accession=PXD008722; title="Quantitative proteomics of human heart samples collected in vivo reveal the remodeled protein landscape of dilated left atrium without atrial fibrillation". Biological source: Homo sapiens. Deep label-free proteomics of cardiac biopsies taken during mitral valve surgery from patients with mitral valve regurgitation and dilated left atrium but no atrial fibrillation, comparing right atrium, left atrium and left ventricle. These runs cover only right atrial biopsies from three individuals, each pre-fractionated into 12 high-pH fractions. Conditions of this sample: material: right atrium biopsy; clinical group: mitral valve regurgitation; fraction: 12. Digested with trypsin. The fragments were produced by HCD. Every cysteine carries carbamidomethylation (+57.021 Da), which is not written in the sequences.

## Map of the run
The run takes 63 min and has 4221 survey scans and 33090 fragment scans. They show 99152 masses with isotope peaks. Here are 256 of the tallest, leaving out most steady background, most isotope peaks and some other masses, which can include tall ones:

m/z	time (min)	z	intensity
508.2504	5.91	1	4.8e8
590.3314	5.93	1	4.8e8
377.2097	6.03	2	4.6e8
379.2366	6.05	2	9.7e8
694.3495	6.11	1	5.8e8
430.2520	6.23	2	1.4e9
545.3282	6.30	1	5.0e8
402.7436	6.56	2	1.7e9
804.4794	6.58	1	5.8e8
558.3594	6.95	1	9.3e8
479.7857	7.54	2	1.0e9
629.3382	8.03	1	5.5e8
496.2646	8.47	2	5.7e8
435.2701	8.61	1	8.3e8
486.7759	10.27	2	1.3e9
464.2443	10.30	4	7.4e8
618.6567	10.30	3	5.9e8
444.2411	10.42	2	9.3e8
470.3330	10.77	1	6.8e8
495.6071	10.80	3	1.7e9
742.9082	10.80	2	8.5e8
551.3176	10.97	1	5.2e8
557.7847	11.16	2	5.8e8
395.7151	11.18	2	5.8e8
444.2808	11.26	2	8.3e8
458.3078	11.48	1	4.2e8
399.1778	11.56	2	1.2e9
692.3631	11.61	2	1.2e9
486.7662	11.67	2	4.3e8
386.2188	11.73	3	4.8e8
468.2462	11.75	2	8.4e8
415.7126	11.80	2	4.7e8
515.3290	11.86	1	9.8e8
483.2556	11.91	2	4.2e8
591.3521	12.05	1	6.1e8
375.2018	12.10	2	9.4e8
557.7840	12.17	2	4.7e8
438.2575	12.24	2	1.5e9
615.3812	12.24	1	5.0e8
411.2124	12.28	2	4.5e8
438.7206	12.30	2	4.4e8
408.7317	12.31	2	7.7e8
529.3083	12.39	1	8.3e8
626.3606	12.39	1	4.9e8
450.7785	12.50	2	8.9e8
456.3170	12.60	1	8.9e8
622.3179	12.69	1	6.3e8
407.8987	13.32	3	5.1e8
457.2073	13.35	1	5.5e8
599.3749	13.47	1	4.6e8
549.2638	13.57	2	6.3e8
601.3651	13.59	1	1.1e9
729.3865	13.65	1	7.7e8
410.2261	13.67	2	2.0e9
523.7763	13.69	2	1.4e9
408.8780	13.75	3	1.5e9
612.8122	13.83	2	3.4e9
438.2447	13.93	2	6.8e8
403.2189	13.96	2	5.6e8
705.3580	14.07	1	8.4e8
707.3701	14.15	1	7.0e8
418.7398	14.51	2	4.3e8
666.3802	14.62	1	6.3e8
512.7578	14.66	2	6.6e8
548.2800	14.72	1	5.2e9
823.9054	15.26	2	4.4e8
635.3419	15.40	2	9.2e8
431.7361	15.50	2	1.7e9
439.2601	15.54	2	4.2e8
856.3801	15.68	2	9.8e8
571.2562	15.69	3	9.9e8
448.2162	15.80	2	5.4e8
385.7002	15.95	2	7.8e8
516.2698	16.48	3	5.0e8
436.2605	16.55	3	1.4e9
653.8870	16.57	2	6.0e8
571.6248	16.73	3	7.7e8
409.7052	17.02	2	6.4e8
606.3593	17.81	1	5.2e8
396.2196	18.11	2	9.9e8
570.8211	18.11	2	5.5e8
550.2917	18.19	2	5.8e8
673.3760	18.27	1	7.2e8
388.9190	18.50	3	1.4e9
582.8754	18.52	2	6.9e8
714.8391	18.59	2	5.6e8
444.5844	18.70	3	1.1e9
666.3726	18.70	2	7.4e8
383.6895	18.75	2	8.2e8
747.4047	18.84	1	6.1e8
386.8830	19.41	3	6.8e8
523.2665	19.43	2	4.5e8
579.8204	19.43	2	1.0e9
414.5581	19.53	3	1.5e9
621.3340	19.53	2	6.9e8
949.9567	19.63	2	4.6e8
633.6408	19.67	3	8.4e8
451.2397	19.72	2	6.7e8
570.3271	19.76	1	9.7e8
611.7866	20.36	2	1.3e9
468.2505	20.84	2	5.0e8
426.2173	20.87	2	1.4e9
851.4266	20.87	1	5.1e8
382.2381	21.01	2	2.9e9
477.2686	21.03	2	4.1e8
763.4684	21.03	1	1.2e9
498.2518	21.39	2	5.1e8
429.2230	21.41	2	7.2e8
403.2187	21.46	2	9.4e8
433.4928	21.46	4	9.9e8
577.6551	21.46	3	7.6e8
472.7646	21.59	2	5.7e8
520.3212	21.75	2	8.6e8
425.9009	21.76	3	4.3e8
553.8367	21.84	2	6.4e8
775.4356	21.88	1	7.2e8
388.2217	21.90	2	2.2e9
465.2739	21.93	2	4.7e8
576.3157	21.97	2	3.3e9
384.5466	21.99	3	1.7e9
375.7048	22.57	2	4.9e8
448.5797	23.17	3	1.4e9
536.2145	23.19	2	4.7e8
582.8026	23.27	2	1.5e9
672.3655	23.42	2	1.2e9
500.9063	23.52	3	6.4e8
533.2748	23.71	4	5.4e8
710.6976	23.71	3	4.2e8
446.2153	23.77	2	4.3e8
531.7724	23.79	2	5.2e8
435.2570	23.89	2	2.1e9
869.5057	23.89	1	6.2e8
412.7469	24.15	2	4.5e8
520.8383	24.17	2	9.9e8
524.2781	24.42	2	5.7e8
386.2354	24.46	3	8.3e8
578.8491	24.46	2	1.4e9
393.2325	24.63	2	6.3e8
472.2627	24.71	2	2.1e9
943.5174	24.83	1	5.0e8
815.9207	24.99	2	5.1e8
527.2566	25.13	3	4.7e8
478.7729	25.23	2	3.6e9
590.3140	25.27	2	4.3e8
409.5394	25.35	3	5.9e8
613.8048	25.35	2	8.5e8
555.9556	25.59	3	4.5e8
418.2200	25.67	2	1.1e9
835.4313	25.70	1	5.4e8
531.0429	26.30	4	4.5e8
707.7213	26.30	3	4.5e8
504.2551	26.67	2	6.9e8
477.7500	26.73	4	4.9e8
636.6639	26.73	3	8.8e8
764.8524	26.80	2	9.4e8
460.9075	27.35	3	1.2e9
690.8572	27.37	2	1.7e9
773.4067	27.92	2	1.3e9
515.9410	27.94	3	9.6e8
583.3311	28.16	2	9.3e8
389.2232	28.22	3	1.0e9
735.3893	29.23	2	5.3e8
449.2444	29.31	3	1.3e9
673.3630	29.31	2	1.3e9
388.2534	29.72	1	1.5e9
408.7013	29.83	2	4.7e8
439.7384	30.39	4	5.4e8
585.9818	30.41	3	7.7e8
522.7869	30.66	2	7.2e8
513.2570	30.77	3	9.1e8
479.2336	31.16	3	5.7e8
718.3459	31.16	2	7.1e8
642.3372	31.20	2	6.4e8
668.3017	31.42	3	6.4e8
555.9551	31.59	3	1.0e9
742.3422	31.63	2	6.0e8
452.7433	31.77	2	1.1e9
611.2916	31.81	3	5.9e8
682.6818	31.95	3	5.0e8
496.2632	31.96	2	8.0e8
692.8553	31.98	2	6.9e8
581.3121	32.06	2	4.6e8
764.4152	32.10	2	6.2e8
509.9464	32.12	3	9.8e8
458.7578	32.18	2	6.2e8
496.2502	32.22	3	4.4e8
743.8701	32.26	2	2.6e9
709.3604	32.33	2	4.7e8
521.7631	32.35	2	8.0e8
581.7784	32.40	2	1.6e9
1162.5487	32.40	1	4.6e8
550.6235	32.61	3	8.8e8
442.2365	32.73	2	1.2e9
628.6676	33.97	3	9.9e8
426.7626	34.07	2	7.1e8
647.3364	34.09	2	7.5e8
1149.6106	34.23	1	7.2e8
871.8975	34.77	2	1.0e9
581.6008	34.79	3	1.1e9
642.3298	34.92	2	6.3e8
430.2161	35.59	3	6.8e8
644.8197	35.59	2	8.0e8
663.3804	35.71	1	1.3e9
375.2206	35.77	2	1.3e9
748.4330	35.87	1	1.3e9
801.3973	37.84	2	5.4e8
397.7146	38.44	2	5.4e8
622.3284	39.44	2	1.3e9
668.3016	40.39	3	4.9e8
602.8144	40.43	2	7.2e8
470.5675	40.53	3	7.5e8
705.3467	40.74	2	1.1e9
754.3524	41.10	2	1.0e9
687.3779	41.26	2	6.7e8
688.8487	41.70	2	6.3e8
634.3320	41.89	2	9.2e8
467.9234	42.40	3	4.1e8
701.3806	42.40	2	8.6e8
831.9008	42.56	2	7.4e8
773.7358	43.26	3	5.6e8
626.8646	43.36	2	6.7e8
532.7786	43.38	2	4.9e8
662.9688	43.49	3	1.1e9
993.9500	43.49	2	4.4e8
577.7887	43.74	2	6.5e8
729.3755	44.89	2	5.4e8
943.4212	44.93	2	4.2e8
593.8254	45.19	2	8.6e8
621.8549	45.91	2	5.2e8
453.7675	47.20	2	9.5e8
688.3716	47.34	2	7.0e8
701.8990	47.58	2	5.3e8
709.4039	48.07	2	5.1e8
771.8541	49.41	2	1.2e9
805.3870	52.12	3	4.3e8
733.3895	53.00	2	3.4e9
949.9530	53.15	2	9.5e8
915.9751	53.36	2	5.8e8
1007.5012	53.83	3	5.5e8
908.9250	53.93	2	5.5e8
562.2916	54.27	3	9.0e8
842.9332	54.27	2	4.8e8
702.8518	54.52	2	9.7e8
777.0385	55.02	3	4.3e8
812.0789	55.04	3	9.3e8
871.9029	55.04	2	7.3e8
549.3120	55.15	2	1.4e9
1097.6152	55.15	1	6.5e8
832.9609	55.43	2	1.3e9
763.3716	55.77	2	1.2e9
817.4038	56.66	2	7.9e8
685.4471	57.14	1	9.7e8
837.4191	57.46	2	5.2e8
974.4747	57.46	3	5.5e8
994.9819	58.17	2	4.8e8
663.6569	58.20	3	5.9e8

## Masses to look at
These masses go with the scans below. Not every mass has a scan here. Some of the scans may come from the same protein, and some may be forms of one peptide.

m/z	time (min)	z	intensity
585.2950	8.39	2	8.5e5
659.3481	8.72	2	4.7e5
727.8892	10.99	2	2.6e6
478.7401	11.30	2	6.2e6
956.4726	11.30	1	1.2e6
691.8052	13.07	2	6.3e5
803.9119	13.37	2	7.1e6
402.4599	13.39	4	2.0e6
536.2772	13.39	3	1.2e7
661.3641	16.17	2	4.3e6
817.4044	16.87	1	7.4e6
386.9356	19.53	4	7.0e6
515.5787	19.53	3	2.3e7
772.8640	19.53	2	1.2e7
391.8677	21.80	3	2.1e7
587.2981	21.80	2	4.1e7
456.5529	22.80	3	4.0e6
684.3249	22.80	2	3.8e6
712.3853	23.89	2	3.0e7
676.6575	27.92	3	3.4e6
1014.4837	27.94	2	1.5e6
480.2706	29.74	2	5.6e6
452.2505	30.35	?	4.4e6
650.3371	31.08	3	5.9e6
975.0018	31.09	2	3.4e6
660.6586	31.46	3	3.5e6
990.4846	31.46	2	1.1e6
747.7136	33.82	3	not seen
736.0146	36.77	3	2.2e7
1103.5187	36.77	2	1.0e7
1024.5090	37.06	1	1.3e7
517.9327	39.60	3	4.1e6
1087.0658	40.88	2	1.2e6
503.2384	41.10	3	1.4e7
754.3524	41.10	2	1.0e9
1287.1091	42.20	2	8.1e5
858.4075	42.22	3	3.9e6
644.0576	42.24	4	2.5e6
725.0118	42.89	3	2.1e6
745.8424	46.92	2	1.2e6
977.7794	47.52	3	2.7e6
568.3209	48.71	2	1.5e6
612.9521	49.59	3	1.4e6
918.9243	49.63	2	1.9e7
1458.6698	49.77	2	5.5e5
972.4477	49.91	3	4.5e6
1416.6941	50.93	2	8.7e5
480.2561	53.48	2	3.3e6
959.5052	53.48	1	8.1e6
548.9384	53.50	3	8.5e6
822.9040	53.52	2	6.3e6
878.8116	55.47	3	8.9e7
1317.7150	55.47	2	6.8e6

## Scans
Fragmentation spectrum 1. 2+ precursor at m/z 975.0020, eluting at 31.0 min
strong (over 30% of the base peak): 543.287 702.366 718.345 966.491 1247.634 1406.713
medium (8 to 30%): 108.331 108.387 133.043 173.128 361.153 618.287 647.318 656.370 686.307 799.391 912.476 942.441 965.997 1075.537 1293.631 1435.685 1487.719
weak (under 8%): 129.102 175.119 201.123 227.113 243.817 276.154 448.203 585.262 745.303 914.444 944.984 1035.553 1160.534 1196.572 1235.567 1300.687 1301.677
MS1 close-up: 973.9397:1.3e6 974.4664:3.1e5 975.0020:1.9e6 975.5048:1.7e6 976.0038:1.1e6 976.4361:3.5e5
Top hit: SRIADLPPANPDHIGGYR
Certainty: very likely, 90%
From: Electrogenic aspartate/glutamate antiporter SLC25A12, mitochondrial (SLC25A12, O75746)
Annotation: 175.12 -> y1, 227.11 -> b2-NH3, 543.29 -> b5, 647.32 -> y12 2+, 656.37 -> b6, 702.37 -> y6, 914.44 -> y8, 966.00 -> parent-H2O 2+, 966.49 -> parent-NH3 2+, 1035.55 -> b10, 1196.57 -> y11, 1247.63 -> b12, 1293.63 -> y12, 1406.71 -> y13

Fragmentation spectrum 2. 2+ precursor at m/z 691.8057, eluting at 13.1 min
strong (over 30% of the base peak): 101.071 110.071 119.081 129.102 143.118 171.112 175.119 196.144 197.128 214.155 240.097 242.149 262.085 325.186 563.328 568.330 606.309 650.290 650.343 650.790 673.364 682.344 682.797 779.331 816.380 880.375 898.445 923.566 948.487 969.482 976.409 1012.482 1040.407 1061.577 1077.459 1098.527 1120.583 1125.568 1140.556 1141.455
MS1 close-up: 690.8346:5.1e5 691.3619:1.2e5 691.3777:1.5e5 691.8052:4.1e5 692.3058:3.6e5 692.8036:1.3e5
Top hit: QLTCTEEM[+15.9949]AQR
Certainty: near certain, 99%
From: Na(+)/H(+) exchange regulatory cofactor NHE-RF2 (NHERF2, Q15599)
Annotation: 101.07 -> a1, 175.12 -> y1, 214.16 -> a2, 242.15 -> b2, 325.19 -> b3-H2O, 650.29 -> y5, 682.80 -> parent-H2O 2+, 779.33 -> y6, 816.38 -> y7-CH4SO, 880.38 -> y7, 976.41 -> y8-CH4SO, 1040.41 -> y8, 1077.46 -> y9-CH4SO, 1141.46 -> y9

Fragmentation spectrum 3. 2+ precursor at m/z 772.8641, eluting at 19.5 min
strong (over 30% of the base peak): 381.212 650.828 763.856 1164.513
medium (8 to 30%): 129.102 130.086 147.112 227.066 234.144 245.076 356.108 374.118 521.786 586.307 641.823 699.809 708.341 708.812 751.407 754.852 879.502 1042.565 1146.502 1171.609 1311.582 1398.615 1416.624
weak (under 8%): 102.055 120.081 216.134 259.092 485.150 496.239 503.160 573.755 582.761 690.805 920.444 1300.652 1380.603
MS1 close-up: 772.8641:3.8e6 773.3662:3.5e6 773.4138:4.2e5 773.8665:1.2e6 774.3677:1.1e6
Top hit: EDEEYKRVDFSK
Certainty: near certain, 99%
From: Acetyl-CoA acetyltransferase, mitochondrial (ACAT1, P24752)
Annotation: 102.06 -> a1, 120.08 -> imm. F, 129.10 -> y1-H2O, 130.09 -> y1-NH3, 147.11 -> y1, 216.13 -> y2-H2O, 227.07 -> b2-H2O, 234.14 -> y2, 245.08 -> b2, 259.09 -> int(EE), 356.11 -> b3-H2O, 374.12 -> b3, 381.21 -> y3, 485.15 -> b4-H2O, 496.24 -> y4, 503.16 -> b4, 521.79 -> y8 2+, 573.76 -> b9-H2O 2+, 582.76 -> b9 2+, 586.31 -> y9 2+, 641.82 -> y10-H2O 2+, 650.83 -> y10 2+, 690.81 -> b11-H2O 2+, 699.81 -> b11 2+, 708.34 -> y11 2+, 751.41 -> y6, 763.86 -> parent-H2O 2+, 879.50 -> y7, 1042.57 -> y8, 1146.50 -> b9-H2O, 1164.51 -> b9, 1171.61 -> y9, 1300.65 -> y10, 1311.58 -> b10, 1380.60 -> b11-H2O, 1398.62 -> b11

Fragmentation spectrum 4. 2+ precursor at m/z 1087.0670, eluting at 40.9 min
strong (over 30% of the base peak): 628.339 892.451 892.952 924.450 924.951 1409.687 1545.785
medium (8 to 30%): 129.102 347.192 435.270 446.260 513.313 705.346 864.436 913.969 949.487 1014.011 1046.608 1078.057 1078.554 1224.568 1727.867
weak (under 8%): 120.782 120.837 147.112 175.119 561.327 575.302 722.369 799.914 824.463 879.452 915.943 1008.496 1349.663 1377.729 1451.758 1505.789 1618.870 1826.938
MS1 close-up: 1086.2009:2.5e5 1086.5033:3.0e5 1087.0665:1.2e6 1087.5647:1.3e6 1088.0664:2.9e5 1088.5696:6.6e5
Top hit: LRKDDPVTNLNNAFEVAEK
Certainty: near certain, 99%
From: Alpha-actinin-4 (ACTN4, O43707)
Annotation: 129.10 -> y1-H2O, 147.11 -> y1, 347.19 -> y3, 446.26 -> y4, 513.31 -> b4, 575.30 -> y5, 628.34 -> b5, 705.35 -> y6-NH3, 722.37 -> y6, 799.91 -> b14 2+, 824.46 -> b7, 864.44 -> b15 2+, 913.97 -> b16 2+, 949.49 -> b17 2+, 1014.01 -> b18 2+, 1078.06 -> parent-H2O 2+, 1078.55 -> parent-NH3 2+, 1349.66 -> y12, 1451.76 -> b13, 1545.79 -> y14, 1727.87 -> b15, 1826.94 -> b16

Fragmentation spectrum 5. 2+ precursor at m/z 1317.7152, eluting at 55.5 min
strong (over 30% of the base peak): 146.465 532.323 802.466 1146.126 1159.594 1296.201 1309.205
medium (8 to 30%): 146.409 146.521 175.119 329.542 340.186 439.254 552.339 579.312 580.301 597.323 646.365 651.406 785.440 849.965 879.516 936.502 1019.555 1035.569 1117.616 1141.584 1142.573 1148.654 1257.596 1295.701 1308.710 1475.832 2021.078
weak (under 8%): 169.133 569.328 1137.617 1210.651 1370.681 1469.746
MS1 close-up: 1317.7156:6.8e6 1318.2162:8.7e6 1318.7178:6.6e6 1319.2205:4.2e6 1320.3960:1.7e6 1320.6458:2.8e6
Top hit: TLEGPVPLEVIVIDQNDNRPIFR
Certainty: near certain, 99%
From: Cadherin-13 (CDH13, P55290)
Annotation: 175.12 -> y1, 340.19 -> int(PLE), 439.25 -> int(VPLE), 532.32 -> y4, 552.34 -> int(PLEVI), 569.33 -> a6, 579.31 -> b6-H2O, 597.32 -> b6, 651.41 -> int(PLEVIV), 785.44 -> y6-NH3, 802.47 -> y6, 849.97 -> y14 2+, 936.50 -> b9, 1019.56 -> y17 2+, 1035.57 -> b10, 1117.62 -> y19 2+, 1137.62 -> y20-NH3 2+, 1141.58 -> y9-H2O, 1142.57 -> y9-NH3, 1146.13 -> y20 2+, 1148.65 -> b11, 1159.59 -> y9, 1210.65 -> y21 2+, 1257.60 -> y10-NH3, 1308.71 -> parent-H2O 2+, 1309.21 -> parent-NH3 2+, 1370.68 -> y11-NH3, 1469.75 -> y12-NH3, 1475.83 -> b14, 2021.08 -> y17-NH3

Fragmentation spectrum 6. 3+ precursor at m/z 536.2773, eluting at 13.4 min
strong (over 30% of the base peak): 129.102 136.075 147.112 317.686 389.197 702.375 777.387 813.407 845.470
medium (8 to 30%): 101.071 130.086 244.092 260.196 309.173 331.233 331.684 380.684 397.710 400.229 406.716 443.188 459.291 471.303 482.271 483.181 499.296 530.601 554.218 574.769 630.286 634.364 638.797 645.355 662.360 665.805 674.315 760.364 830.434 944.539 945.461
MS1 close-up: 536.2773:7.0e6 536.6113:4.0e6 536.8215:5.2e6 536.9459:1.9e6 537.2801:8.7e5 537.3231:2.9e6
Top hit: KRDVYDQGGEQAIK
Certainty: near certain, 99%
From: DnaJ homolog subfamily A member 4 (DNAJA4, Q8WW22)
Annotation: 101.07 -> imm. Q, 129.10 -> y1-H2O, 130.09 -> y1-NH3, 136.08 -> imm. Y, 147.11 -> y1, 244.09 -> int(DQ), 260.20 -> y2, 331.23 -> y3, 331.68 -> b5 2+, 380.68 -> b6-NH3 2+, 389.20 -> b6 2+, 400.23 -> b3, 406.72 -> y8-H2O 2+, 459.29 -> y4, 471.30 -> a4, 482.27 -> b4-NH3, 499.30 -> b4, 530.60 -> parent-NH3 3+, 574.77 -> b10 2+, 630.29 -> b11-NH3 2+, 634.36 -> a5, 638.80 -> b11 2+, 645.36 -> y6, 662.36 -> b5, 665.81 -> b12-NH3 2+, 674.32 -> b12 2+, 702.38 -> y7, 760.36 -> b6-NH3, 777.39 -> b6, 813.41 -> y8-NH3, 830.43 -> y8, 945.46 -> y9

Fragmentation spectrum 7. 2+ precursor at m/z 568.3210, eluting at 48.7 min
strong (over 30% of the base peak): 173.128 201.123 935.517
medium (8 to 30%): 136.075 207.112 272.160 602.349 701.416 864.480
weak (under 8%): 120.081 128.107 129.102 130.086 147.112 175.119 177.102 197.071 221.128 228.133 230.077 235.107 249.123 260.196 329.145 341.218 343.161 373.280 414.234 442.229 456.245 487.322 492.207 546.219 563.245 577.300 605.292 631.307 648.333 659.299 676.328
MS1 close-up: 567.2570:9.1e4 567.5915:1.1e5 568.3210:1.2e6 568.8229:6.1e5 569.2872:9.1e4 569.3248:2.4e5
Top hit: SLAYVDNILK
Certainty: near certain, 99%
From: Serine/threonine-protein kinase N2 (PKN2, Q16513)
Annotation: 129.10 -> y1-H2O, 130.09 -> y1-NH3, 136.08 -> imm. Y, 147.11 -> y1, 173.13 -> a2, 201.12 -> b2, 207.11 -> int(AY-CO), 228.13 -> int(NI), 230.08 -> int(DN), 235.11 -> int(AY), 260.20 -> y2, 272.16 -> b3, 329.15 -> int(VDN), 341.22 -> int(NIL), 343.16 -> int(DNI), 373.28 -> y3, 442.23 -> int(VDNI), 456.25 -> int(DNIL), 487.32 -> y4, 492.21 -> int(YVDN), 602.35 -> y5, 631.31 -> b6-H2O, 701.42 -> y6, 864.48 -> y7, 935.52 -> y8

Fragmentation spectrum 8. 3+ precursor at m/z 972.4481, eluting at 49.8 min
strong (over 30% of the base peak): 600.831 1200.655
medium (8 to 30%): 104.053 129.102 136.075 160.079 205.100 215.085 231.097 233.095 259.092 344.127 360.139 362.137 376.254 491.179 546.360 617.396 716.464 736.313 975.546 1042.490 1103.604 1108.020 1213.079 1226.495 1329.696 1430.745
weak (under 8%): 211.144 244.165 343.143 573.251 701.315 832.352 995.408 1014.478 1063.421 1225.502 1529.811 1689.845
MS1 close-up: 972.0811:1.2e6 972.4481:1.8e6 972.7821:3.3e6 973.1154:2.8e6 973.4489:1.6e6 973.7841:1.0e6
Top hit: MTEEPLMCAYCVTEPGAGSDVAGIKTK
Certainty: near certain, 99%
From: Medium-chain specific acyl-CoA dehydrogenase, mitochondrial (ACADM, P11310)
Annotation: 104.05 -> imm. M, 129.10 -> y1-H2O, 136.08 -> imm. Y, 205.10 -> a2, 211.14 -> int(PL), 215.09 -> b2-H2O, 231.10 -> int(TE), 233.10 -> b2, 259.09 -> int(EE), 344.13 -> b3-H2O, 360.14 -> int(TEE), 362.14 -> b3, 376.25 -> y3, 491.18 -> b4, 546.36 -> y5, 573.25 -> int(PLMCA), 600.83 -> y13 2+, 617.40 -> y6, 701.32 -> b6, 716.46 -> y7, 736.31 -> int(PLMCAY), 832.35 -> b7, 975.55 -> y10, 1042.49 -> y20 2+, 1063.42 -> b9, 1103.60 -> y12, 1108.02 -> y21 2+, 1200.66 -> y13, 1213.08 -> y23 2+, 1226.50 -> b10, 1329.70 -> y14, 1430.75 -> y15, 1529.81 -> y16, 1689.85 -> y17

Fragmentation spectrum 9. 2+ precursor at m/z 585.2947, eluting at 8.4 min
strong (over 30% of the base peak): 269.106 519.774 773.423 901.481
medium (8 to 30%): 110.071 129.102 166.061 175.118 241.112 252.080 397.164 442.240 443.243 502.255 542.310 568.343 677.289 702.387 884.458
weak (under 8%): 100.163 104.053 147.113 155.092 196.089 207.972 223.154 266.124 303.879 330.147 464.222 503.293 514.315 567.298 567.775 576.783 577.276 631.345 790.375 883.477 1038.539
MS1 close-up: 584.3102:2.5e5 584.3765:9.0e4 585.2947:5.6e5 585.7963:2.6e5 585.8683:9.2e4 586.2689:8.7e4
Top hit: MHQAAQNTIR
Certainty: near certain, 99%
From: BBSome-interacting protein 1 (BBIP1, A8MTZ0)
Annotation: 104.05 -> imm. M, 110.07 -> imm. H, 175.12 -> y1, 241.11 -> a2, 266.12 -> int(HQ), 269.11 -> b2, 397.16 -> b3, 442.24 -> y8-H2O 2+, 503.29 -> y4, 519.77 -> y9 2+, 576.78 -> parent-NH3 2+, 631.35 -> y5, 702.39 -> y6, 773.42 -> y7, 883.48 -> y8-H2O, 884.46 -> y8-NH3, 901.48 -> y8, 1038.54 -> y9

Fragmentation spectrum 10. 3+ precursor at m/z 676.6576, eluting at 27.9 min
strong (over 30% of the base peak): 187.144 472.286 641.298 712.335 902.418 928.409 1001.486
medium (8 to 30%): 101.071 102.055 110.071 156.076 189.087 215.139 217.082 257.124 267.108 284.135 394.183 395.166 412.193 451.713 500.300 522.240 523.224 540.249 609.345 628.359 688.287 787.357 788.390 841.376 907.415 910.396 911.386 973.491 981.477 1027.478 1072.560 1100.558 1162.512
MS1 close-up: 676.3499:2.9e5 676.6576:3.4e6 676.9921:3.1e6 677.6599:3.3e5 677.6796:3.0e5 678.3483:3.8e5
Top hit: RMLVQCMQDQEHPSIR
Certainty: very likely, 90%
From: Importin-5 (IPO5, O00410)
Annotation: 101.07 -> imm. Q, 102.06 -> imm. E, 110.07 -> imm. H, 395.17 -> int(QEH), 472.29 -> y4, 500.30 -> b4, 609.35 -> y5, 628.36 -> b5, 788.39 -> b6, 981.48 -> y8, 1162.51 -> b9

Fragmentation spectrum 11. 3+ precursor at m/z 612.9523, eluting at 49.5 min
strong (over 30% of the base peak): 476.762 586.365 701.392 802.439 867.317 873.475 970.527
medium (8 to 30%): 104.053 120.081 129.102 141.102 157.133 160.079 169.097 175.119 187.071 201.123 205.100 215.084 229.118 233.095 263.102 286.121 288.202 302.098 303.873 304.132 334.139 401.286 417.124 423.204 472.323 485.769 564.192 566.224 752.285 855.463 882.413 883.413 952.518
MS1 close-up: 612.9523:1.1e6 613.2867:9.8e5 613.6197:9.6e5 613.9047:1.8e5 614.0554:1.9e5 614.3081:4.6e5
Top hit: MTAFDADDPATDNALLR
Certainty: near certain, 99%
From: Cadherin-13 (CDH13, P55290)
Annotation: 104.05 -> imm. M, 120.08 -> imm. F, 141.10 -> int(PA-CO), 169.10 -> int(PA), 175.12 -> y1, 187.07 -> int(DA), 205.10 -> a2, 215.08 -> b2-H2O, 233.10 -> b2, 263.10 -> int(FD), 286.12 -> b3-H2O, 288.20 -> y2, 302.10 -> int(DAD), 304.13 -> b3, 334.14 -> int(AFD), 401.29 -> y3, 417.12 -> int(DADD), 472.32 -> y4, 476.76 -> y9-H2O 2+, 485.77 -> y9 2+, 566.22 -> b5, 586.37 -> y5, 701.39 -> y6, 752.29 -> b7, 802.44 -> y7, 855.46 -> y8-H2O, 867.32 -> b8, 873.48 -> y8, 952.52 -> y9-H2O, 970.53 -> y9

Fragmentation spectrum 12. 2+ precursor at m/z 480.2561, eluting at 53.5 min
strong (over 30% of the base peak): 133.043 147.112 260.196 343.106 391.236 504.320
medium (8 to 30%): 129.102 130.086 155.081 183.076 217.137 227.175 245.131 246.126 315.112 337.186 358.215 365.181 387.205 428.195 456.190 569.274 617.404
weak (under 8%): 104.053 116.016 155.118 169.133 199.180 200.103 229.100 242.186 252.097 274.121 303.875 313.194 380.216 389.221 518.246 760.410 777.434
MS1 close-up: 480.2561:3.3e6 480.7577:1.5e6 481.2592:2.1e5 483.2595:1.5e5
Top hit: [-17.0265]-QACILMIK
Certainty: near certain, 99%
From: Myosin-11 (MYH11, P35749)
Annotation: 104.05 -> imm. M, 129.10 -> y1-H2O, 130.09 -> y1-NH3, 133.04 -> imm. C(cam), 147.11 -> y1, 155.08 -> a2, 183.08 -> b2, 199.18 -> int(IL-CO), 217.14 -> int(LM-CO), 227.18 -> int(IL), 242.19 -> y2-H2O, 245.13 -> int(LM), 246.13 -> int(CI-CO), 260.20 -> y2, 274.12 -> int(CI), 315.11 -> a3, 343.11 -> b3, 358.22 -> int(ILM), 387.21 -> int(CIL), 389.22 -> y6 2+, 391.24 -> y3, 428.20 -> a4, 456.19 -> b4, 504.32 -> y4, 518.25 -> int(CILM), 569.27 -> b5, 617.40 -> y5, 760.41 -> y6-NH3, 777.43 -> y6

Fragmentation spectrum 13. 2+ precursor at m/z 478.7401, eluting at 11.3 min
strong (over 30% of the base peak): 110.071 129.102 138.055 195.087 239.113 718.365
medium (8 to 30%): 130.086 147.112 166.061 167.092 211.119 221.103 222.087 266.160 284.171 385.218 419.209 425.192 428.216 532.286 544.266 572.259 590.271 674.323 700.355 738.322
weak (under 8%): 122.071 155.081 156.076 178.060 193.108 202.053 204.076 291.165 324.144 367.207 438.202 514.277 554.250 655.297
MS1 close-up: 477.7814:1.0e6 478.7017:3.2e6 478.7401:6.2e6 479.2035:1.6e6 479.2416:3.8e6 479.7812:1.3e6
Top hit: THWFTHK
Certainty: near certain, 99%
From: Ankyrin repeat and MYND domain-containing protein 2 (ANKMY2, Q8IV38)
Annotation: 110.07 -> imm. H, 129.10 -> y1-H2O, 130.09 -> y1-NH3, 147.11 -> y1, 211.12 -> a2, 221.10 -> b2-H2O, 239.11 -> b2, 266.16 -> y2-H2O, 284.17 -> y2, 324.14 -> int(HW), 367.21 -> y3-H2O, 385.22 -> y3, 419.21 -> y6-H2O 2+, 425.19 -> b3, 428.22 -> y6 2+, 514.28 -> y4-H2O, 532.29 -> y4, 544.27 -> a4, 554.25 -> b4-H2O, 572.26 -> b4, 655.30 -> b5-H2O, 700.36 -> y5-H2O, 718.37 -> y5

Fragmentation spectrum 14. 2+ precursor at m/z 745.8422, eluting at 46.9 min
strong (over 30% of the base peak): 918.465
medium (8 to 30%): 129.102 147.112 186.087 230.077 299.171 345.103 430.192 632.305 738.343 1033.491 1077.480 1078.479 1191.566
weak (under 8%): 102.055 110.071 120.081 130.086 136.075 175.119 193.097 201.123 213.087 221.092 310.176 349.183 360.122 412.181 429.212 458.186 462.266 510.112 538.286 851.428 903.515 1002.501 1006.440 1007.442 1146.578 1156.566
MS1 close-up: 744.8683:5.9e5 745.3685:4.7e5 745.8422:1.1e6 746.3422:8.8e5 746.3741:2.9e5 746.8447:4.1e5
Top hit: GGDDLDPN[-17.0265]YVLSSR
Certainty: likely, 70%
From: Creatine kinase M-type (CKM, P06732) (or a close relative), if the peptide is right
Annotation: 136.08 -> imm. Y, 175.12 -> y1, 201.12 -> int(LS), 213.09 -> int(DP), 230.08 -> b3, 345.10 -> b4, 349.18 -> y3, 430.19 -> a5, 458.19 -> b5, 462.27 -> y4, 918.47 -> y8, 1033.49 -> y9, 1146.58 -> y10

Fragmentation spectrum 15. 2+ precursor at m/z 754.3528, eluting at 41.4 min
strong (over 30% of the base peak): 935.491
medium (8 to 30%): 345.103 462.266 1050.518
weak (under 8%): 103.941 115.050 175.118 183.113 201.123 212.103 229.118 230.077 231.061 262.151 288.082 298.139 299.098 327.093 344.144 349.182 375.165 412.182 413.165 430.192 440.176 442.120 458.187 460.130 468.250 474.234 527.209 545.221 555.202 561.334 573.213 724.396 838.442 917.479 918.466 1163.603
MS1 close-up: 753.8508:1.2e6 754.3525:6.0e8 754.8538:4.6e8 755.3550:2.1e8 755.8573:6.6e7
Top hit: GGDDLDPNYVLSSR
Certainty: near certain, 99%
From: Creatine kinase M-type (CKM, P06732) (or a close relative)
Annotation: 115.05 -> b2, 175.12 -> y1, 183.11 -> int(LS-H2O), 201.12 -> int(LS), 212.10 -> int(PN), 229.12 -> int(DL), 230.08 -> b3, 231.06 -> int(DD), 262.15 -> y2, 288.08 -> int(GDD), 327.09 -> b4-H2O, 344.14 -> int(DDL), 345.10 -> b4, 349.18 -> y3, 375.17 -> int(PNY), 430.19 -> a5, 440.18 -> b5-H2O, 458.19 -> b5, 462.27 -> y4, 468.25 -> y8 2+, 474.23 -> int(PNYV), 545.22 -> a6, 555.20 -> b6-H2O, 561.33 -> y5, 573.21 -> b6, 724.40 -> y6, 838.44 -> y7, 917.48 -> y8-H2O, 918.47 -> y8-NH3, 935.49 -> y8, 1050.52 -> y9, 1163.60 -> y10

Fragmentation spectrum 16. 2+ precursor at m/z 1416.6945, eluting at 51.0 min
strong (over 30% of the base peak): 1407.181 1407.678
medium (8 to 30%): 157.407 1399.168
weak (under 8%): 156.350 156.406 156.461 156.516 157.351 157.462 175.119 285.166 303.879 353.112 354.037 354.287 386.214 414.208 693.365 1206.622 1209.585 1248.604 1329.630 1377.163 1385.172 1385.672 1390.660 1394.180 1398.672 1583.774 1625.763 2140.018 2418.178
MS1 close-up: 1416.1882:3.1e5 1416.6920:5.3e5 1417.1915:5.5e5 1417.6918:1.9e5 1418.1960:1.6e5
Top hit: QREPGLGFSFEFTEQQKEFQATAR at M+1
Certainty: very likely, 85%
From: Medium-chain specific acyl-CoA dehydrogenase, mitochondrial (ACADM, P11310)
Annotation: 175.12 -> y1, 285.17 -> b2, 386.21 -> a3, 414.21 -> b3, 693.37 -> y6, 1206.62 -> y10, 1209.59 -> y21 2+, 1248.60 -> b11, 1407.18 -> parent-H2O 2+, 1407.68 -> parent-NH3 2+, 1583.77 -> y13, 1625.76 -> b14, 2418.18 -> y21

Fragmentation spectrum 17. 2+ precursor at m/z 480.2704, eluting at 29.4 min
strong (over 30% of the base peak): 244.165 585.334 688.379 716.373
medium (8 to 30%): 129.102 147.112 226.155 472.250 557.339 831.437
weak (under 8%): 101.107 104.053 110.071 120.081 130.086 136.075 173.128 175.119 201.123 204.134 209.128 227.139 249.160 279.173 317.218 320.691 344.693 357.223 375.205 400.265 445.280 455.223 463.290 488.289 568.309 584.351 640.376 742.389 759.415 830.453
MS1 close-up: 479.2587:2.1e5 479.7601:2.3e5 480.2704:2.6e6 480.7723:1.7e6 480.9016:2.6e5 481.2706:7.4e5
Top hit: SIRDLMPK
Certainty: likely, 65%
Lower-ranked matches: TVRDLMPK (long shot, 20%)
Annotation (first sequence): 101.11 -> imm. K, 104.05 -> imm. M, 129.10 -> y1-H2O, 130.09 -> y1-NH3, 147.11 -> y1, 173.13 -> a2, 201.12 -> b2, 226.16 -> y2-H2O, 227.14 -> y2-NH3, 244.17 -> y2, 357.22 -> b3, 375.21 -> y3, 455.22 -> b4-NH3, 472.25 -> b4, 488.29 -> y4, 557.34 -> a5, 568.31 -> b5-NH3, 585.33 -> b5, 688.38 -> a6, 716.37 -> b6, 742.39 -> y6-NH3, 759.42 -> y6

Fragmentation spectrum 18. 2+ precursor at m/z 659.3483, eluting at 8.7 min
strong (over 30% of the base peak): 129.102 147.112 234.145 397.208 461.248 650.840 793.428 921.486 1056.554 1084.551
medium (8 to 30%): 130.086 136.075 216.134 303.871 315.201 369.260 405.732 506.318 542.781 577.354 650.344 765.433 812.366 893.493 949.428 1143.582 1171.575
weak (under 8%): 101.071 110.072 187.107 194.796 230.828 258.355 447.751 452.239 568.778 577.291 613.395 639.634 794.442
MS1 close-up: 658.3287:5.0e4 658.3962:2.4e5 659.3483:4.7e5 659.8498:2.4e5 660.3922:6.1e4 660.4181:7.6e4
Top hit: RLVHASEQYSK
Certainty: near certain, 99%
From: Catenin delta-2 (CTNND2, Q9UQB3)
Annotation: 101.07 -> imm. Q, 110.07 -> imm. H, 129.10 -> y1-H2O, 130.09 -> y1-NH3, 136.08 -> imm. Y, 147.11 -> y1, 216.13 -> y2-H2O, 234.15 -> y2, 369.26 -> b3, 397.21 -> y3, 452.24 -> b8-H2O 2+, 461.25 -> b8 2+, 506.32 -> b4, 542.78 -> b9 2+, 577.29 -> b10-H2O 2+, 577.35 -> b5, 650.34 -> parent-H2O 2+, 650.84 -> parent-NH3 2+, 765.43 -> a7, 793.43 -> b7, 893.49 -> a8, 921.49 -> b8, 949.43 -> y8, 1056.55 -> a9, 1084.55 -> b9, 1143.58 -> y10-H2O, 1171.58 -> b10

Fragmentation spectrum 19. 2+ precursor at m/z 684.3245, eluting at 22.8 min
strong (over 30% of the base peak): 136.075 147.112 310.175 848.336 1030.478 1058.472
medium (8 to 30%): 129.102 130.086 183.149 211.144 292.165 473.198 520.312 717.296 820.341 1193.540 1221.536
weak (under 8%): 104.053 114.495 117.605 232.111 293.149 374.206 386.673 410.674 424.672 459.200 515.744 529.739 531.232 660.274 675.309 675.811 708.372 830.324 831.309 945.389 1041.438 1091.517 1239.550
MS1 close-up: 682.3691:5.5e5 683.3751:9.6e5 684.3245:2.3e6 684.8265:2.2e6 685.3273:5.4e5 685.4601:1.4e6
Top hit: CVRDEGMPIYK
Certainty: near certain, 99%
From: DnaJ homolog subfamily A member 4 (DNAJA4, Q8WW22)
Annotation: 104.05 -> imm. M, 129.10 -> y1-H2O, 130.09 -> y1-NH3, 136.08 -> imm. Y, 147.11 -> y1, 183.15 -> int(PI-CO), 211.14 -> int(PI), 232.11 -> a2, 292.17 -> y2-H2O, 293.15 -> y2-NH3, 310.18 -> y2, 374.21 -> int(PIY), 424.67 -> b7 2+, 473.20 -> b8 2+, 520.31 -> y4, 529.74 -> b9 2+, 531.23 -> b4, 660.27 -> b5, 675.81 -> parent-NH3 2+, 708.37 -> y6, 717.30 -> b6, 820.34 -> a7, 830.32 -> b7-H2O, 831.31 -> b7-NH3, 848.34 -> b7, 945.39 -> b8, 1030.48 -> a9, 1041.44 -> b9-NH3, 1058.47 -> b9, 1091.52 -> y9-NH3, 1193.54 -> a10, 1221.54 -> b10

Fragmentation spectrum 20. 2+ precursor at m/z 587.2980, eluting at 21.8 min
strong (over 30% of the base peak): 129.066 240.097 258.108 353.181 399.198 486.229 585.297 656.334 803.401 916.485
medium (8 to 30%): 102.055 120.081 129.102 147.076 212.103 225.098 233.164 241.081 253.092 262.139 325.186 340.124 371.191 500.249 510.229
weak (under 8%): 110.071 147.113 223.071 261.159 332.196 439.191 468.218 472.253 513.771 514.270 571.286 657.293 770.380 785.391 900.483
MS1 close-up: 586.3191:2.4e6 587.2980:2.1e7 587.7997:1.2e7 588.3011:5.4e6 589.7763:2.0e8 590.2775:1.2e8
Top hit: EQLFAVSHDK
Certainty: near certain, 99%
From: Presequence protease, mitochondrial (PITRM1, Q5JRX3)
Annotation: 102.06 -> a1, 110.07 -> imm. H, 120.08 -> imm. F, 129.10 -> y1-H2O, 147.11 -> y1, 225.10 -> int(SH), 233.16 -> int(LF-CO), 240.10 -> b2-H2O, 241.08 -> b2-NH3, 253.09 -> int(HD), 258.11 -> b2, 261.16 -> int(LF), 262.14 -> y2, 332.20 -> int(LFA), 340.12 -> int(SHD), 353.18 -> b3-H2O, 371.19 -> b3, 399.20 -> y3, 439.19 -> int(VSHD), 468.22 -> y4-H2O, 486.23 -> y4, 500.25 -> b4-H2O, 513.77 -> y9-H2O 2+, 571.29 -> b5-H2O, 585.30 -> y5, 656.33 -> y6, 785.39 -> y7-H2O, 803.40 -> y7, 916.49 -> y8

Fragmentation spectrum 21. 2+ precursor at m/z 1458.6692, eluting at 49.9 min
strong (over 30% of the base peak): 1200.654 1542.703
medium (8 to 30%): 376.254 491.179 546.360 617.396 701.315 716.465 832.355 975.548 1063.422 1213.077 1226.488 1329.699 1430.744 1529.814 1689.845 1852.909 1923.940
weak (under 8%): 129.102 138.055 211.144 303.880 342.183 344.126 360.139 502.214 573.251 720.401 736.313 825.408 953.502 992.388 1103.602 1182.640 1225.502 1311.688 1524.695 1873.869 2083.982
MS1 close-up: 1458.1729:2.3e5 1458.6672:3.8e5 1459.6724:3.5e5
Top hit: MTEEPLMCAYCVTEPGAGSDVAGIKTK at M+1
Certainty: near certain, 99%
From: Medium-chain specific acyl-CoA dehydrogenase, mitochondrial (ACADM, P11310)
Annotation: 129.10 -> y1-H2O, 211.14 -> int(PL), 342.18 -> int(PLM), 344.13 -> b3-H2O, 360.14 -> int(TEE), 376.25 -> y3, 491.18 -> b4, 502.21 -> int(PLMC), 546.36 -> y5, 573.25 -> int(PLMCA), 617.40 -> y6, 701.32 -> b6, 716.47 -> y7, 736.31 -> int(PLMCAY), 832.36 -> b7, 975.55 -> y10, 992.39 -> b8, 1063.42 -> b9, 1103.60 -> y12, 1182.64 -> y13-H2O, 1200.65 -> y13, 1213.08 -> y23 2+, 1226.49 -> b10, 1311.69 -> y14-H2O, 1329.70 -> y14, 1430.74 -> y15, 1529.81 -> y16, 1689.85 -> y17, 1852.91 -> y18, 1923.94 -> y19, 2083.98 -> y20

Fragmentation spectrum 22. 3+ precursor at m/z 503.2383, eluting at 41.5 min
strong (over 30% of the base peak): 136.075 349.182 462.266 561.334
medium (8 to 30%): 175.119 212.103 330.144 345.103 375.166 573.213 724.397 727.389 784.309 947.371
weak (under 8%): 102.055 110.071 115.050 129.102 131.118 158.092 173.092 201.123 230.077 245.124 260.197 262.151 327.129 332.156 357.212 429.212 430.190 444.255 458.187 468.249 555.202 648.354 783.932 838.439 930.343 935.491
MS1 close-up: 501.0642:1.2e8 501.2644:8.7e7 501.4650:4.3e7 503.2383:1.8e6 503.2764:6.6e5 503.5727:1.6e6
The same neutral mass as scan 15, at another charge and at about the same time. Recurring here: scan 15's y2, y3, y4, y5, y6, y7, y8 and y8 2+.
Top hit: GGDDLDPNYVLSSR
Certainty: near certain, 99%
From: Creatine kinase M-type (CKM, P06732) (or a close relative)
Annotation: 115.05 -> b2, 136.08 -> imm. Y, 158.09 -> y1-NH3, 175.12 -> y1, 201.12 -> int(LS), 212.10 -> int(PN), 230.08 -> b3, 245.12 -> y2-NH3, 262.15 -> y2, 327.13 -> int(DPN), 332.16 -> y3-NH3, 345.10 -> b4, 349.18 -> y3, 375.17 -> int(PNY), 430.19 -> a5, 444.26 -> y4-H2O, 458.19 -> b5, 462.27 -> y4, 468.25 -> y8 2+, 555.20 -> b6-H2O, 561.33 -> y5, 573.21 -> b6, 724.40 -> y6, 784.31 -> b8, 838.44 -> y7, 930.34 -> b9-NH3, 935.49 -> y8, 947.37 -> b9

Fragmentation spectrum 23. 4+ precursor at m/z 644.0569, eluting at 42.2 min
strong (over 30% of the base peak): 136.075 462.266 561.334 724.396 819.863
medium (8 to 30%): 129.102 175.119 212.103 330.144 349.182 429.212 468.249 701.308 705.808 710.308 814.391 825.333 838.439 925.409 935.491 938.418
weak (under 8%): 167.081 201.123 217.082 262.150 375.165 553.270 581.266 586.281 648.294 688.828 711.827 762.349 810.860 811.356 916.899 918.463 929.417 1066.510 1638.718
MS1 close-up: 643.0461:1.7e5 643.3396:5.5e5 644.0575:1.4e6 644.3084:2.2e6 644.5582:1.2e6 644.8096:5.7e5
Compared with scan 22, this peptide measures about 1065.51 Da heavier. The peaks in common include scan 22's y2, y3, y4, y5, y6, y7, y8 and y8 2+. Shifted by that mass: that scan's b6 to 1638.72 (b15 here).
Top hit: TDLNHEN[+0.9840]LKGGDDLDPNYVLSSR
Certainty: near certain, 98%
From: Creatine kinase M-type (CKM, P06732)
Annotation: 136.08 -> imm. Y, 175.12 -> y1, 201.12 -> int(LS), 212.10 -> int(PN), 217.08 -> b2, 262.15 -> y2, 349.18 -> y3, 375.17 -> int(PNY), 462.27 -> y4, 468.25 -> y8 2+, 553.27 -> b10-H2O 2+, 561.33 -> y5, 581.27 -> b5, 648.29 -> b12 2+, 705.81 -> b13 2+, 710.31 -> b6, 724.40 -> y6, 762.35 -> b14 2+, 810.86 -> b15-H2O 2+, 811.36 -> b15-NH3 2+, 819.86 -> b15 2+, 825.33 -> b7, 838.44 -> y7, 916.90 -> b17-NH3 2+, 918.46 -> y8-NH3, 925.41 -> b17 2+, 935.49 -> y8, 938.42 -> b8, 1066.51 -> b9, 1638.72 -> b15

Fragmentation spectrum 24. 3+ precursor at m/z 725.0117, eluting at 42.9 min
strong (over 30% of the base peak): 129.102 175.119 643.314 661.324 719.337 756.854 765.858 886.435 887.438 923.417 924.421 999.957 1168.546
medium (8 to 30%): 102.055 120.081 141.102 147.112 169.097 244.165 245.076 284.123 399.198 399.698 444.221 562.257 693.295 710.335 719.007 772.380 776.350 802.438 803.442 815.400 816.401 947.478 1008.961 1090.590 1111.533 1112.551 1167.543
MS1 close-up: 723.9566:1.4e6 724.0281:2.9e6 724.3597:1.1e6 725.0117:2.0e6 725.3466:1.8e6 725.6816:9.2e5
Top hit: none found

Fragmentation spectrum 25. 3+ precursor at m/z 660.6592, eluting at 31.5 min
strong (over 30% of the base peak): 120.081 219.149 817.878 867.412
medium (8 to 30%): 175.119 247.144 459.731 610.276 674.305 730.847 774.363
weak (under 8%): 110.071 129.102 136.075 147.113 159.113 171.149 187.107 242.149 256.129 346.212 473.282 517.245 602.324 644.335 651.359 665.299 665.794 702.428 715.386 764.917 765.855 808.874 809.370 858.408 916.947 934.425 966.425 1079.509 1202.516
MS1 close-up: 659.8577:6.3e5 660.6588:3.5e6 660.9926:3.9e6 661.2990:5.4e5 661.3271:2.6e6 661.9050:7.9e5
Top hit: FVVSSLQGEDCREAVQR
Certainty: near certain, 99%
From: COMM domain-containing protein 5 (COMMD5, Q9GZQ3)
Annotation: 120.08 -> imm. F, 159.11 -> int(VS-CO), 175.12 -> y1, 187.11 -> int(VS), 219.15 -> a2, 242.15 -> int(LQ), 247.14 -> b2, 346.21 -> b3, 459.73 -> y7 2+, 473.28 -> y4, 517.25 -> y8 2+, 602.32 -> y5, 610.28 -> y10 2+, 665.30 -> y11-H2O 2+, 665.79 -> y11-NH3 2+, 674.31 -> y11 2+, 730.85 -> y12 2+, 765.86 -> y13-NH3 2+, 774.36 -> y13 2+, 808.87 -> y14-H2O 2+, 809.37 -> y14-NH3 2+, 817.88 -> y14 2+, 858.41 -> y15-H2O 2+, 867.41 -> y15 2+, 916.95 -> y16 2+, 1202.52 -> y10-NH3

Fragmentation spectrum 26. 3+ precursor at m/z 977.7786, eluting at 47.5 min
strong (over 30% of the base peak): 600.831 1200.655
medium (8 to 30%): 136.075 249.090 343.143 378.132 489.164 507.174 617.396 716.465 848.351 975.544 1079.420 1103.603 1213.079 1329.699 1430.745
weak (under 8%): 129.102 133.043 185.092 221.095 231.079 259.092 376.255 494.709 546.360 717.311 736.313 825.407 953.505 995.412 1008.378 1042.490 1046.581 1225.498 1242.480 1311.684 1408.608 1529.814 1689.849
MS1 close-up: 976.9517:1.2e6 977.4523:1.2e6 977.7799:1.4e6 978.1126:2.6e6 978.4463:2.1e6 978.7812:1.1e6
Relative to scan 8, the neutral mass is about 15.99 Da heavier. Recurring here: that scan's y13, y13 2+, y14, y15, y16, y17, y20 2+ and y23 2+. Shifted by that mass: scan 8's b2 to 249.09, b3 to 378.13, b4 to 507.17, b6 to 717.31, b7 to 848.35.
Top hit: M[+15.9949]TEEPLMCAYCVTEPGAGSDVAGIKTK
Certainty: near certain, 99%
From: Medium-chain specific acyl-CoA dehydrogenase, mitochondrial (ACADM, P11310)
Annotation: 129.10 -> y1-H2O, 133.04 -> imm. C(cam), 136.08 -> imm. Y, 185.09 -> b2-CH4SO, 221.10 -> a2, 231.08 -> b2-H2O, 249.09 -> b2, 259.09 -> int(EE), 376.26 -> y3, 378.13 -> b3, 489.16 -> b4-H2O, 507.17 -> b4, 546.36 -> y5, 600.83 -> y13 2+, 617.40 -> y6, 716.47 -> y7, 717.31 -> b6, 736.31 -> int(PLMCAY), 848.35 -> b7, 975.54 -> y10, 1008.38 -> b8, 1042.49 -> y20 2+, 1046.58 -> y11, 1079.42 -> b9, 1103.60 -> y12, 1200.66 -> y13, 1213.08 -> y23 2+, 1242.48 -> b10, 1311.68 -> y14-H2O, 1329.70 -> y14, 1430.75 -> y15, 1529.81 -> y16, 1689.85 -> y17

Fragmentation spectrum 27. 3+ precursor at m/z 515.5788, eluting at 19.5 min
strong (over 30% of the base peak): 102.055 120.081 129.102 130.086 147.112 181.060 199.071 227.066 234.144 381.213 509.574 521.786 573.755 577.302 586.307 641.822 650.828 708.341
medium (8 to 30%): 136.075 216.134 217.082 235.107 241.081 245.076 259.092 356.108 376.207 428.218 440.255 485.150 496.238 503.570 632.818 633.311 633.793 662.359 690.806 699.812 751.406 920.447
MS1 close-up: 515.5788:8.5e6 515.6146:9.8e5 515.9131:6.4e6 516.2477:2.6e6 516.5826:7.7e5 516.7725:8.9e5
The same neutral mass as scan 3, in a different charge state and at about the same time. Recurring here: scan 3's y2, y3, y4, y6, y8 2+, y9 2+, y10 2+ and y11 2+.
Top hit: EDEEYKRVDFSK
Certainty: near certain, 99%
From: Acetyl-CoA acetyltransferase, mitochondrial (ACAT1, P24752)
Annotation: 102.06 -> a1, 120.08 -> imm. F, 129.10 -> y1-H2O, 130.09 -> y1-NH3, 136.08 -> imm. Y, 147.11 -> y1, 216.13 -> y2-H2O, 217.08 -> a2, 227.07 -> b2-H2O, 234.14 -> y2, 235.11 -> int(FS), 241.08 -> int(EE-H2O), 245.08 -> b2, 259.09 -> int(EE), 356.11 -> b3-H2O, 376.21 -> y6 2+, 381.21 -> y3, 440.26 -> y7 2+, 485.15 -> b4-H2O, 496.24 -> y4, 509.57 -> parent-H2O 3+, 521.79 -> y8 2+, 573.76 -> b9-H2O 2+, 577.30 -> y5-H2O, 586.31 -> y9 2+, 641.82 -> y10-H2O 2+, 650.83 -> y10 2+, 690.81 -> b11-H2O 2+, 699.81 -> b11 2+, 708.34 -> y11 2+, 751.41 -> y6

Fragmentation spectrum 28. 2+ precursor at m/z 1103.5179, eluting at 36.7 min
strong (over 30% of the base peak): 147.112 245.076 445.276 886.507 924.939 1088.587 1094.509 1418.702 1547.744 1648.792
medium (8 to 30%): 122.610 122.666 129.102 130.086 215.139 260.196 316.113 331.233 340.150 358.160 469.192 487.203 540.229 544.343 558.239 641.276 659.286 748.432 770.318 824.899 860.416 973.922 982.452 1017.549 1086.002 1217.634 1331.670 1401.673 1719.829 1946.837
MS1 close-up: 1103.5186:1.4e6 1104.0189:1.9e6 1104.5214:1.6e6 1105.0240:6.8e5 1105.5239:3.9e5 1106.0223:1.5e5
Top hit: ELDEATESNEAMGREVNALK
Certainty: near certain, 99%
From: Myosin-11 (MYH11, P35749)
Annotation: 129.10 -> y1-H2O, 130.09 -> y1-NH3, 147.11 -> y1, 215.14 -> a2, 245.08 -> int(DE), 260.20 -> y2, 316.11 -> int(DEA), 331.23 -> y3, 340.15 -> b3-H2O, 358.16 -> b3, 445.28 -> y4, 469.19 -> b4-H2O, 487.20 -> b4, 540.23 -> b5-H2O, 544.34 -> y5, 558.24 -> b5, 641.28 -> b6-H2O, 659.29 -> b6, 770.32 -> b7-H2O, 824.90 -> y15 2+, 860.42 -> y16 2+, 886.51 -> y8, 924.94 -> y17 2+, 973.92 -> b18 2+, 982.45 -> y18 2+, 1017.55 -> y9, 1088.59 -> y10, 1094.51 -> parent-H2O 2+, 1217.63 -> y11, 1331.67 -> y12, 1401.67 -> y13-NH3, 1418.70 -> y13, 1547.74 -> y14, 1648.79 -> y15, 1719.83 -> y16, 1946.84 -> b18

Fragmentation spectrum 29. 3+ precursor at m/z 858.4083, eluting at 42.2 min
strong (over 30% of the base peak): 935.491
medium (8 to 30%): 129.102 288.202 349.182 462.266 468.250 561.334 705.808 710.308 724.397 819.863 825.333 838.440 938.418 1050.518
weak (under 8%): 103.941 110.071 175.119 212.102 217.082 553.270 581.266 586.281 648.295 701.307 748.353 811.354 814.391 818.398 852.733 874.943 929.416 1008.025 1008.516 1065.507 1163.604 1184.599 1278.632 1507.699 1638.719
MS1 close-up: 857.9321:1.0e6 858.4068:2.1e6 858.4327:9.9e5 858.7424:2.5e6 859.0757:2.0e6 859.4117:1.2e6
Same neutral mass as scan 23, at another charge and at about the same time. The peaks in common include scan 23's y1, y3, y4, y5, y6, y7, y8 and y8 2+.
Top hit: TDLNHEN[+0.9840]LKGGDDLDPNYVLSSR
Certainty: near certain, 99%
From: Creatine kinase M-type (CKM, P06732)
Annotation: 110.07 -> imm. H, 175.12 -> y1, 212.10 -> int(PN), 217.08 -> b2, 349.18 -> y3, 462.27 -> y4, 468.25 -> y8 2+, 553.27 -> b10-H2O 2+, 561.33 -> y5, 581.27 -> b5, 648.30 -> b12 2+, 705.81 -> b13 2+, 710.31 -> b6, 724.40 -> y6, 811.35 -> b15-NH3 2+, 818.40 -> y15 2+, 819.86 -> b15 2+, 825.33 -> b7, 838.44 -> y7, 852.73 -> parent-NH3 3+, 874.94 -> y16 2+, 935.49 -> y8, 938.42 -> b8, 1050.52 -> y9, 1065.51 -> y19 2+, 1163.60 -> y10, 1278.63 -> y11, 1507.70 -> y14, 1638.72 -> b15

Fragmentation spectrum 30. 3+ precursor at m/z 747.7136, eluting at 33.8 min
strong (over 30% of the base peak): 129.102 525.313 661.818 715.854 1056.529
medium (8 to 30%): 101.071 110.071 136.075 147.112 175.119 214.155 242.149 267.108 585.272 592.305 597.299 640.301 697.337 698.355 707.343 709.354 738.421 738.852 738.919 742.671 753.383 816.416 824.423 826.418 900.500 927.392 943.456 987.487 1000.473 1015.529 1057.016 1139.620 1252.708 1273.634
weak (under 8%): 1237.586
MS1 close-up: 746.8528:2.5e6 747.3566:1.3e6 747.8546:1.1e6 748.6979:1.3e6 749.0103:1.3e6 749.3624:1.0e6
Top hit: KLNIARN[+0.9840]EQDAYAINSYTR
Certainty: toss-up, 55%
Lower-ranked matches: KLNIARNEQ[+0.9840]DAYAINSYTR (long shot, 35%)
From: Acetyl-CoA acetyltransferase, mitochondrial (ACAT1, P24752)
Annotation (first sequence): 101.07 -> imm. Q, 136.08 -> imm. Y, 175.12 -> y1, 592.31 -> b10 2+, 640.30 -> y5, 709.35 -> b12 2+, 753.38 -> y6, 824.42 -> y7, 943.46 -> y16 2+, 987.49 -> y8, 1000.47 -> y17 2+, 1057.02 -> y18 2+

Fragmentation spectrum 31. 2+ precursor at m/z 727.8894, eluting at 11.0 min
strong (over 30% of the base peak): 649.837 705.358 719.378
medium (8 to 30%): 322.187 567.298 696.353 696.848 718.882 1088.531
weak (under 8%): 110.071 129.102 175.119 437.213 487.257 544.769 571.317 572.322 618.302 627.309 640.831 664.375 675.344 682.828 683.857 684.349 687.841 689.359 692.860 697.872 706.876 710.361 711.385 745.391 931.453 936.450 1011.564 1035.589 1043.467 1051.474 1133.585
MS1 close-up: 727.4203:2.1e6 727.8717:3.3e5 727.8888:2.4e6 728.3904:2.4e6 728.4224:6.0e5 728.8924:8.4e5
Top hit: none found

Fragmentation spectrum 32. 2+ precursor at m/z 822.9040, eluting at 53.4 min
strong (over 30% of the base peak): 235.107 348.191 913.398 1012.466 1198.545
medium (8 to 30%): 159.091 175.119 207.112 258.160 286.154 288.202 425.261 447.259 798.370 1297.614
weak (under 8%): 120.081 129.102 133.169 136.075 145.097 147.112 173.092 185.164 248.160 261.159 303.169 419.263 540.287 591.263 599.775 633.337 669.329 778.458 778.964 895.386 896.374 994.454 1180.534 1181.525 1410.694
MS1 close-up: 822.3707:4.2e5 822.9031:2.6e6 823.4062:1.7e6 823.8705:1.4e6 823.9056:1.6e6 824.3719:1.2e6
Top hit: SFLVWVN[+0.9840]EEDHLR
Certainty: near certain, 99%
From: Creatine kinase M-type (CKM, P06732)
Annotation: 120.08 -> imm. F, 159.09 -> imm. W, 175.12 -> y1, 207.11 -> a2, 235.11 -> b2, 258.16 -> int(VW-CO), 261.16 -> int(FL), 286.15 -> int(VW), 288.20 -> y2, 348.19 -> b3, 419.26 -> a4, 425.26 -> y3, 447.26 -> b4, 540.29 -> y4, 591.26 -> y9-NH3 2+, 599.78 -> y9 2+, 633.34 -> b5, 669.33 -> y5, 798.37 -> y6, 895.39 -> y7-H2O, 896.37 -> y7-NH3, 913.40 -> y7, 994.45 -> y8-H2O, 1012.47 -> y8, 1180.53 -> y9-H2O, 1181.53 -> y9-NH3, 1198.55 -> y9, 1297.61 -> y10, 1410.69 -> y11

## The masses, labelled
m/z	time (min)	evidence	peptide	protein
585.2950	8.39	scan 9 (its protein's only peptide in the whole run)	MHQAAQNTIR	BBIP1 (rests on one peptide)
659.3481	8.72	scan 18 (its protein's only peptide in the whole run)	RLVHASEQYSK	CTNND2 (rests on one peptide)
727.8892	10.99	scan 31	no label	-
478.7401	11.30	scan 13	THWFTHK	ANKMY2
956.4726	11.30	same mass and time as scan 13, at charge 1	THWFTHK	ANKMY2
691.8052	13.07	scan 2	QLTCTEEM[+15.9949]AQR	NHERF2
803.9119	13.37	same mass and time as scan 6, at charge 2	KRDVYDQGGEQAIK	DNAJA4
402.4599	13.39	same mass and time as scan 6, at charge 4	KRDVYDQGGEQAIK	DNAJA4
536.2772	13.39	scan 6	KRDVYDQGGEQAIK	DNAJA4
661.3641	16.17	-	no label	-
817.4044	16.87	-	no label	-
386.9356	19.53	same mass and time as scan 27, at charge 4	EDEEYKRVDFSK	ACAT1
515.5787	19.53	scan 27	EDEEYKRVDFSK	ACAT1
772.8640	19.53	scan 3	EDEEYKRVDFSK	ACAT1
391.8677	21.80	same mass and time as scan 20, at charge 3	EQLFAVSHDK	PITRM1
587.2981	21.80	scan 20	EQLFAVSHDK	PITRM1
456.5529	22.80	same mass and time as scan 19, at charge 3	CVRDEGMPIYK	DNAJA4
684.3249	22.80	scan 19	CVRDEGMPIYK	DNAJA4
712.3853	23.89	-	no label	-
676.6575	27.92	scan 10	RMLVQCMQDQEHPSIR	IPO5
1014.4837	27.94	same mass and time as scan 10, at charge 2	RMLVQCMQDQEHPSIR	IPO5
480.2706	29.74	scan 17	SIRDLMPK (uncertain)	-
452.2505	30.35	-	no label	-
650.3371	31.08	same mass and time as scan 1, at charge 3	SRIADLPPANPDHIGGYR	SLC25A12
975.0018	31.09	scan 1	SRIADLPPANPDHIGGYR	SLC25A12
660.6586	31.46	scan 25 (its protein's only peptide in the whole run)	FVVSSLQGEDCREAVQR	COMMD5 (rests on one peptide)
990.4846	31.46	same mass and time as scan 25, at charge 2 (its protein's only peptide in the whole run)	FVVSSLQGEDCREAVQR	COMMD5 (rests on one peptide)
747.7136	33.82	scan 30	KLNIARN[+0.9840]EQDAYAINSYTR (site uncertain)	ACAT1
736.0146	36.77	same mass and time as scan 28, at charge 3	ELDEATESNEAMGREVNALK	MYH11
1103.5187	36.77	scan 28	ELDEATESNEAMGREVNALK	MYH11
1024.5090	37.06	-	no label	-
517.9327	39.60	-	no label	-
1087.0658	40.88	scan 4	LRKDDPVTNLNNAFEVAEK	ACTN4
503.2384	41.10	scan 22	GGDDLDPNYVLSSR	CKM (or a close relative)
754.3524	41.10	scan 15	GGDDLDPNYVLSSR	CKM (or a close relative)
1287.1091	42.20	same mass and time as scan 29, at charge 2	TDLNHEN[+0.9840]LKGGDDLDPNYVLSSR	CKM
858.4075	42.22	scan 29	TDLNHEN[+0.9840]LKGGDDLDPNYVLSSR	CKM
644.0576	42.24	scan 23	TDLNHEN[+0.9840]LKGGDDLDPNYVLSSR	CKM
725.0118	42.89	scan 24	no label	-
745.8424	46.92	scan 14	GGDDLDPN[-17.0265]YVLSSR (uncertain)	CKM (or a close relative), if the peptide is right
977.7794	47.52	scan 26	M[+15.9949]TEEPLMCAYCVTEPGAGSDVAGIKTK	ACADM
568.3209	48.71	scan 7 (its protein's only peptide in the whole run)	SLAYVDNILK	PKN2 (rests on one peptide)
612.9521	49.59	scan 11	MTAFDADDPATDNALLR	CDH13
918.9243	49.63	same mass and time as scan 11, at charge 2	MTAFDADDPATDNALLR	CDH13
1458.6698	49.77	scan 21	MTEEPLMCAYCVTEPGAGSDVAGIKTK at M+1	ACADM
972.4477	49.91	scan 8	MTEEPLMCAYCVTEPGAGSDVAGIKTK	ACADM
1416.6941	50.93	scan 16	QREPGLGFSFEFTEQQKEFQATAR at M+1	ACADM
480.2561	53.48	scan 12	[-17.0265]-QACILMIK	MYH11
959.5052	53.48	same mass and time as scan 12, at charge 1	[-17.0265]-QACILMIK	MYH11
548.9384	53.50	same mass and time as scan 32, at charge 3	SFLVWVN[+0.9840]EEDHLR	CKM
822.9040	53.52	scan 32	SFLVWVN[+0.9840]EEDHLR	CKM
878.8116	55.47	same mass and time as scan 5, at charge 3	TLEGPVPLEVIVIDQNDNRPIFR	CDH13
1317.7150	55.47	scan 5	TLEGPVPLEVIVIDQNDNRPIFR	CDH13

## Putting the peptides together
- Scans 3, 27 and 30: 2 peptides of Acetyl-CoA acetyltransferase, mitochondrial (ACAT1, P24752). These scans cover residues 203-221 and 252-263 of its 427 residues.
- Scans 5 and 11: 2 peptides of Cadherin-13 (CDH13, P55290). These scans cover residues 224-246 and 267-283 of its 713 residues.
- Scans 6 and 19: 2 peptides of DnaJ homolog subfamily A member 4 (DNAJA4, Q8WW22). These scans cover residues 60-73 and 303-313 of its 397 residues.
- Scans 8, 16, 21 and 26: 2 peptides of Medium-chain specific acyl-CoA dehydrogenase, mitochondrial (ACADM, P11310). These scans cover residues 30-53 and 149-175 of its 421 residues.
- Scans 12 and 28: 2 peptides of Myosin-11 (MYH11, P35749). These scans cover residues 745-752 and 1906-1925 of its 1972 residues.
- Scans 15, 22, 23, 29 and 32: 3 peptides of Creatine kinase M-type (CKM, P06732). These scans cover residues 108-130 and 224-236 of its 381 residues. 1 of the peptides could also come from a close relative. Scan 14 may belong here too.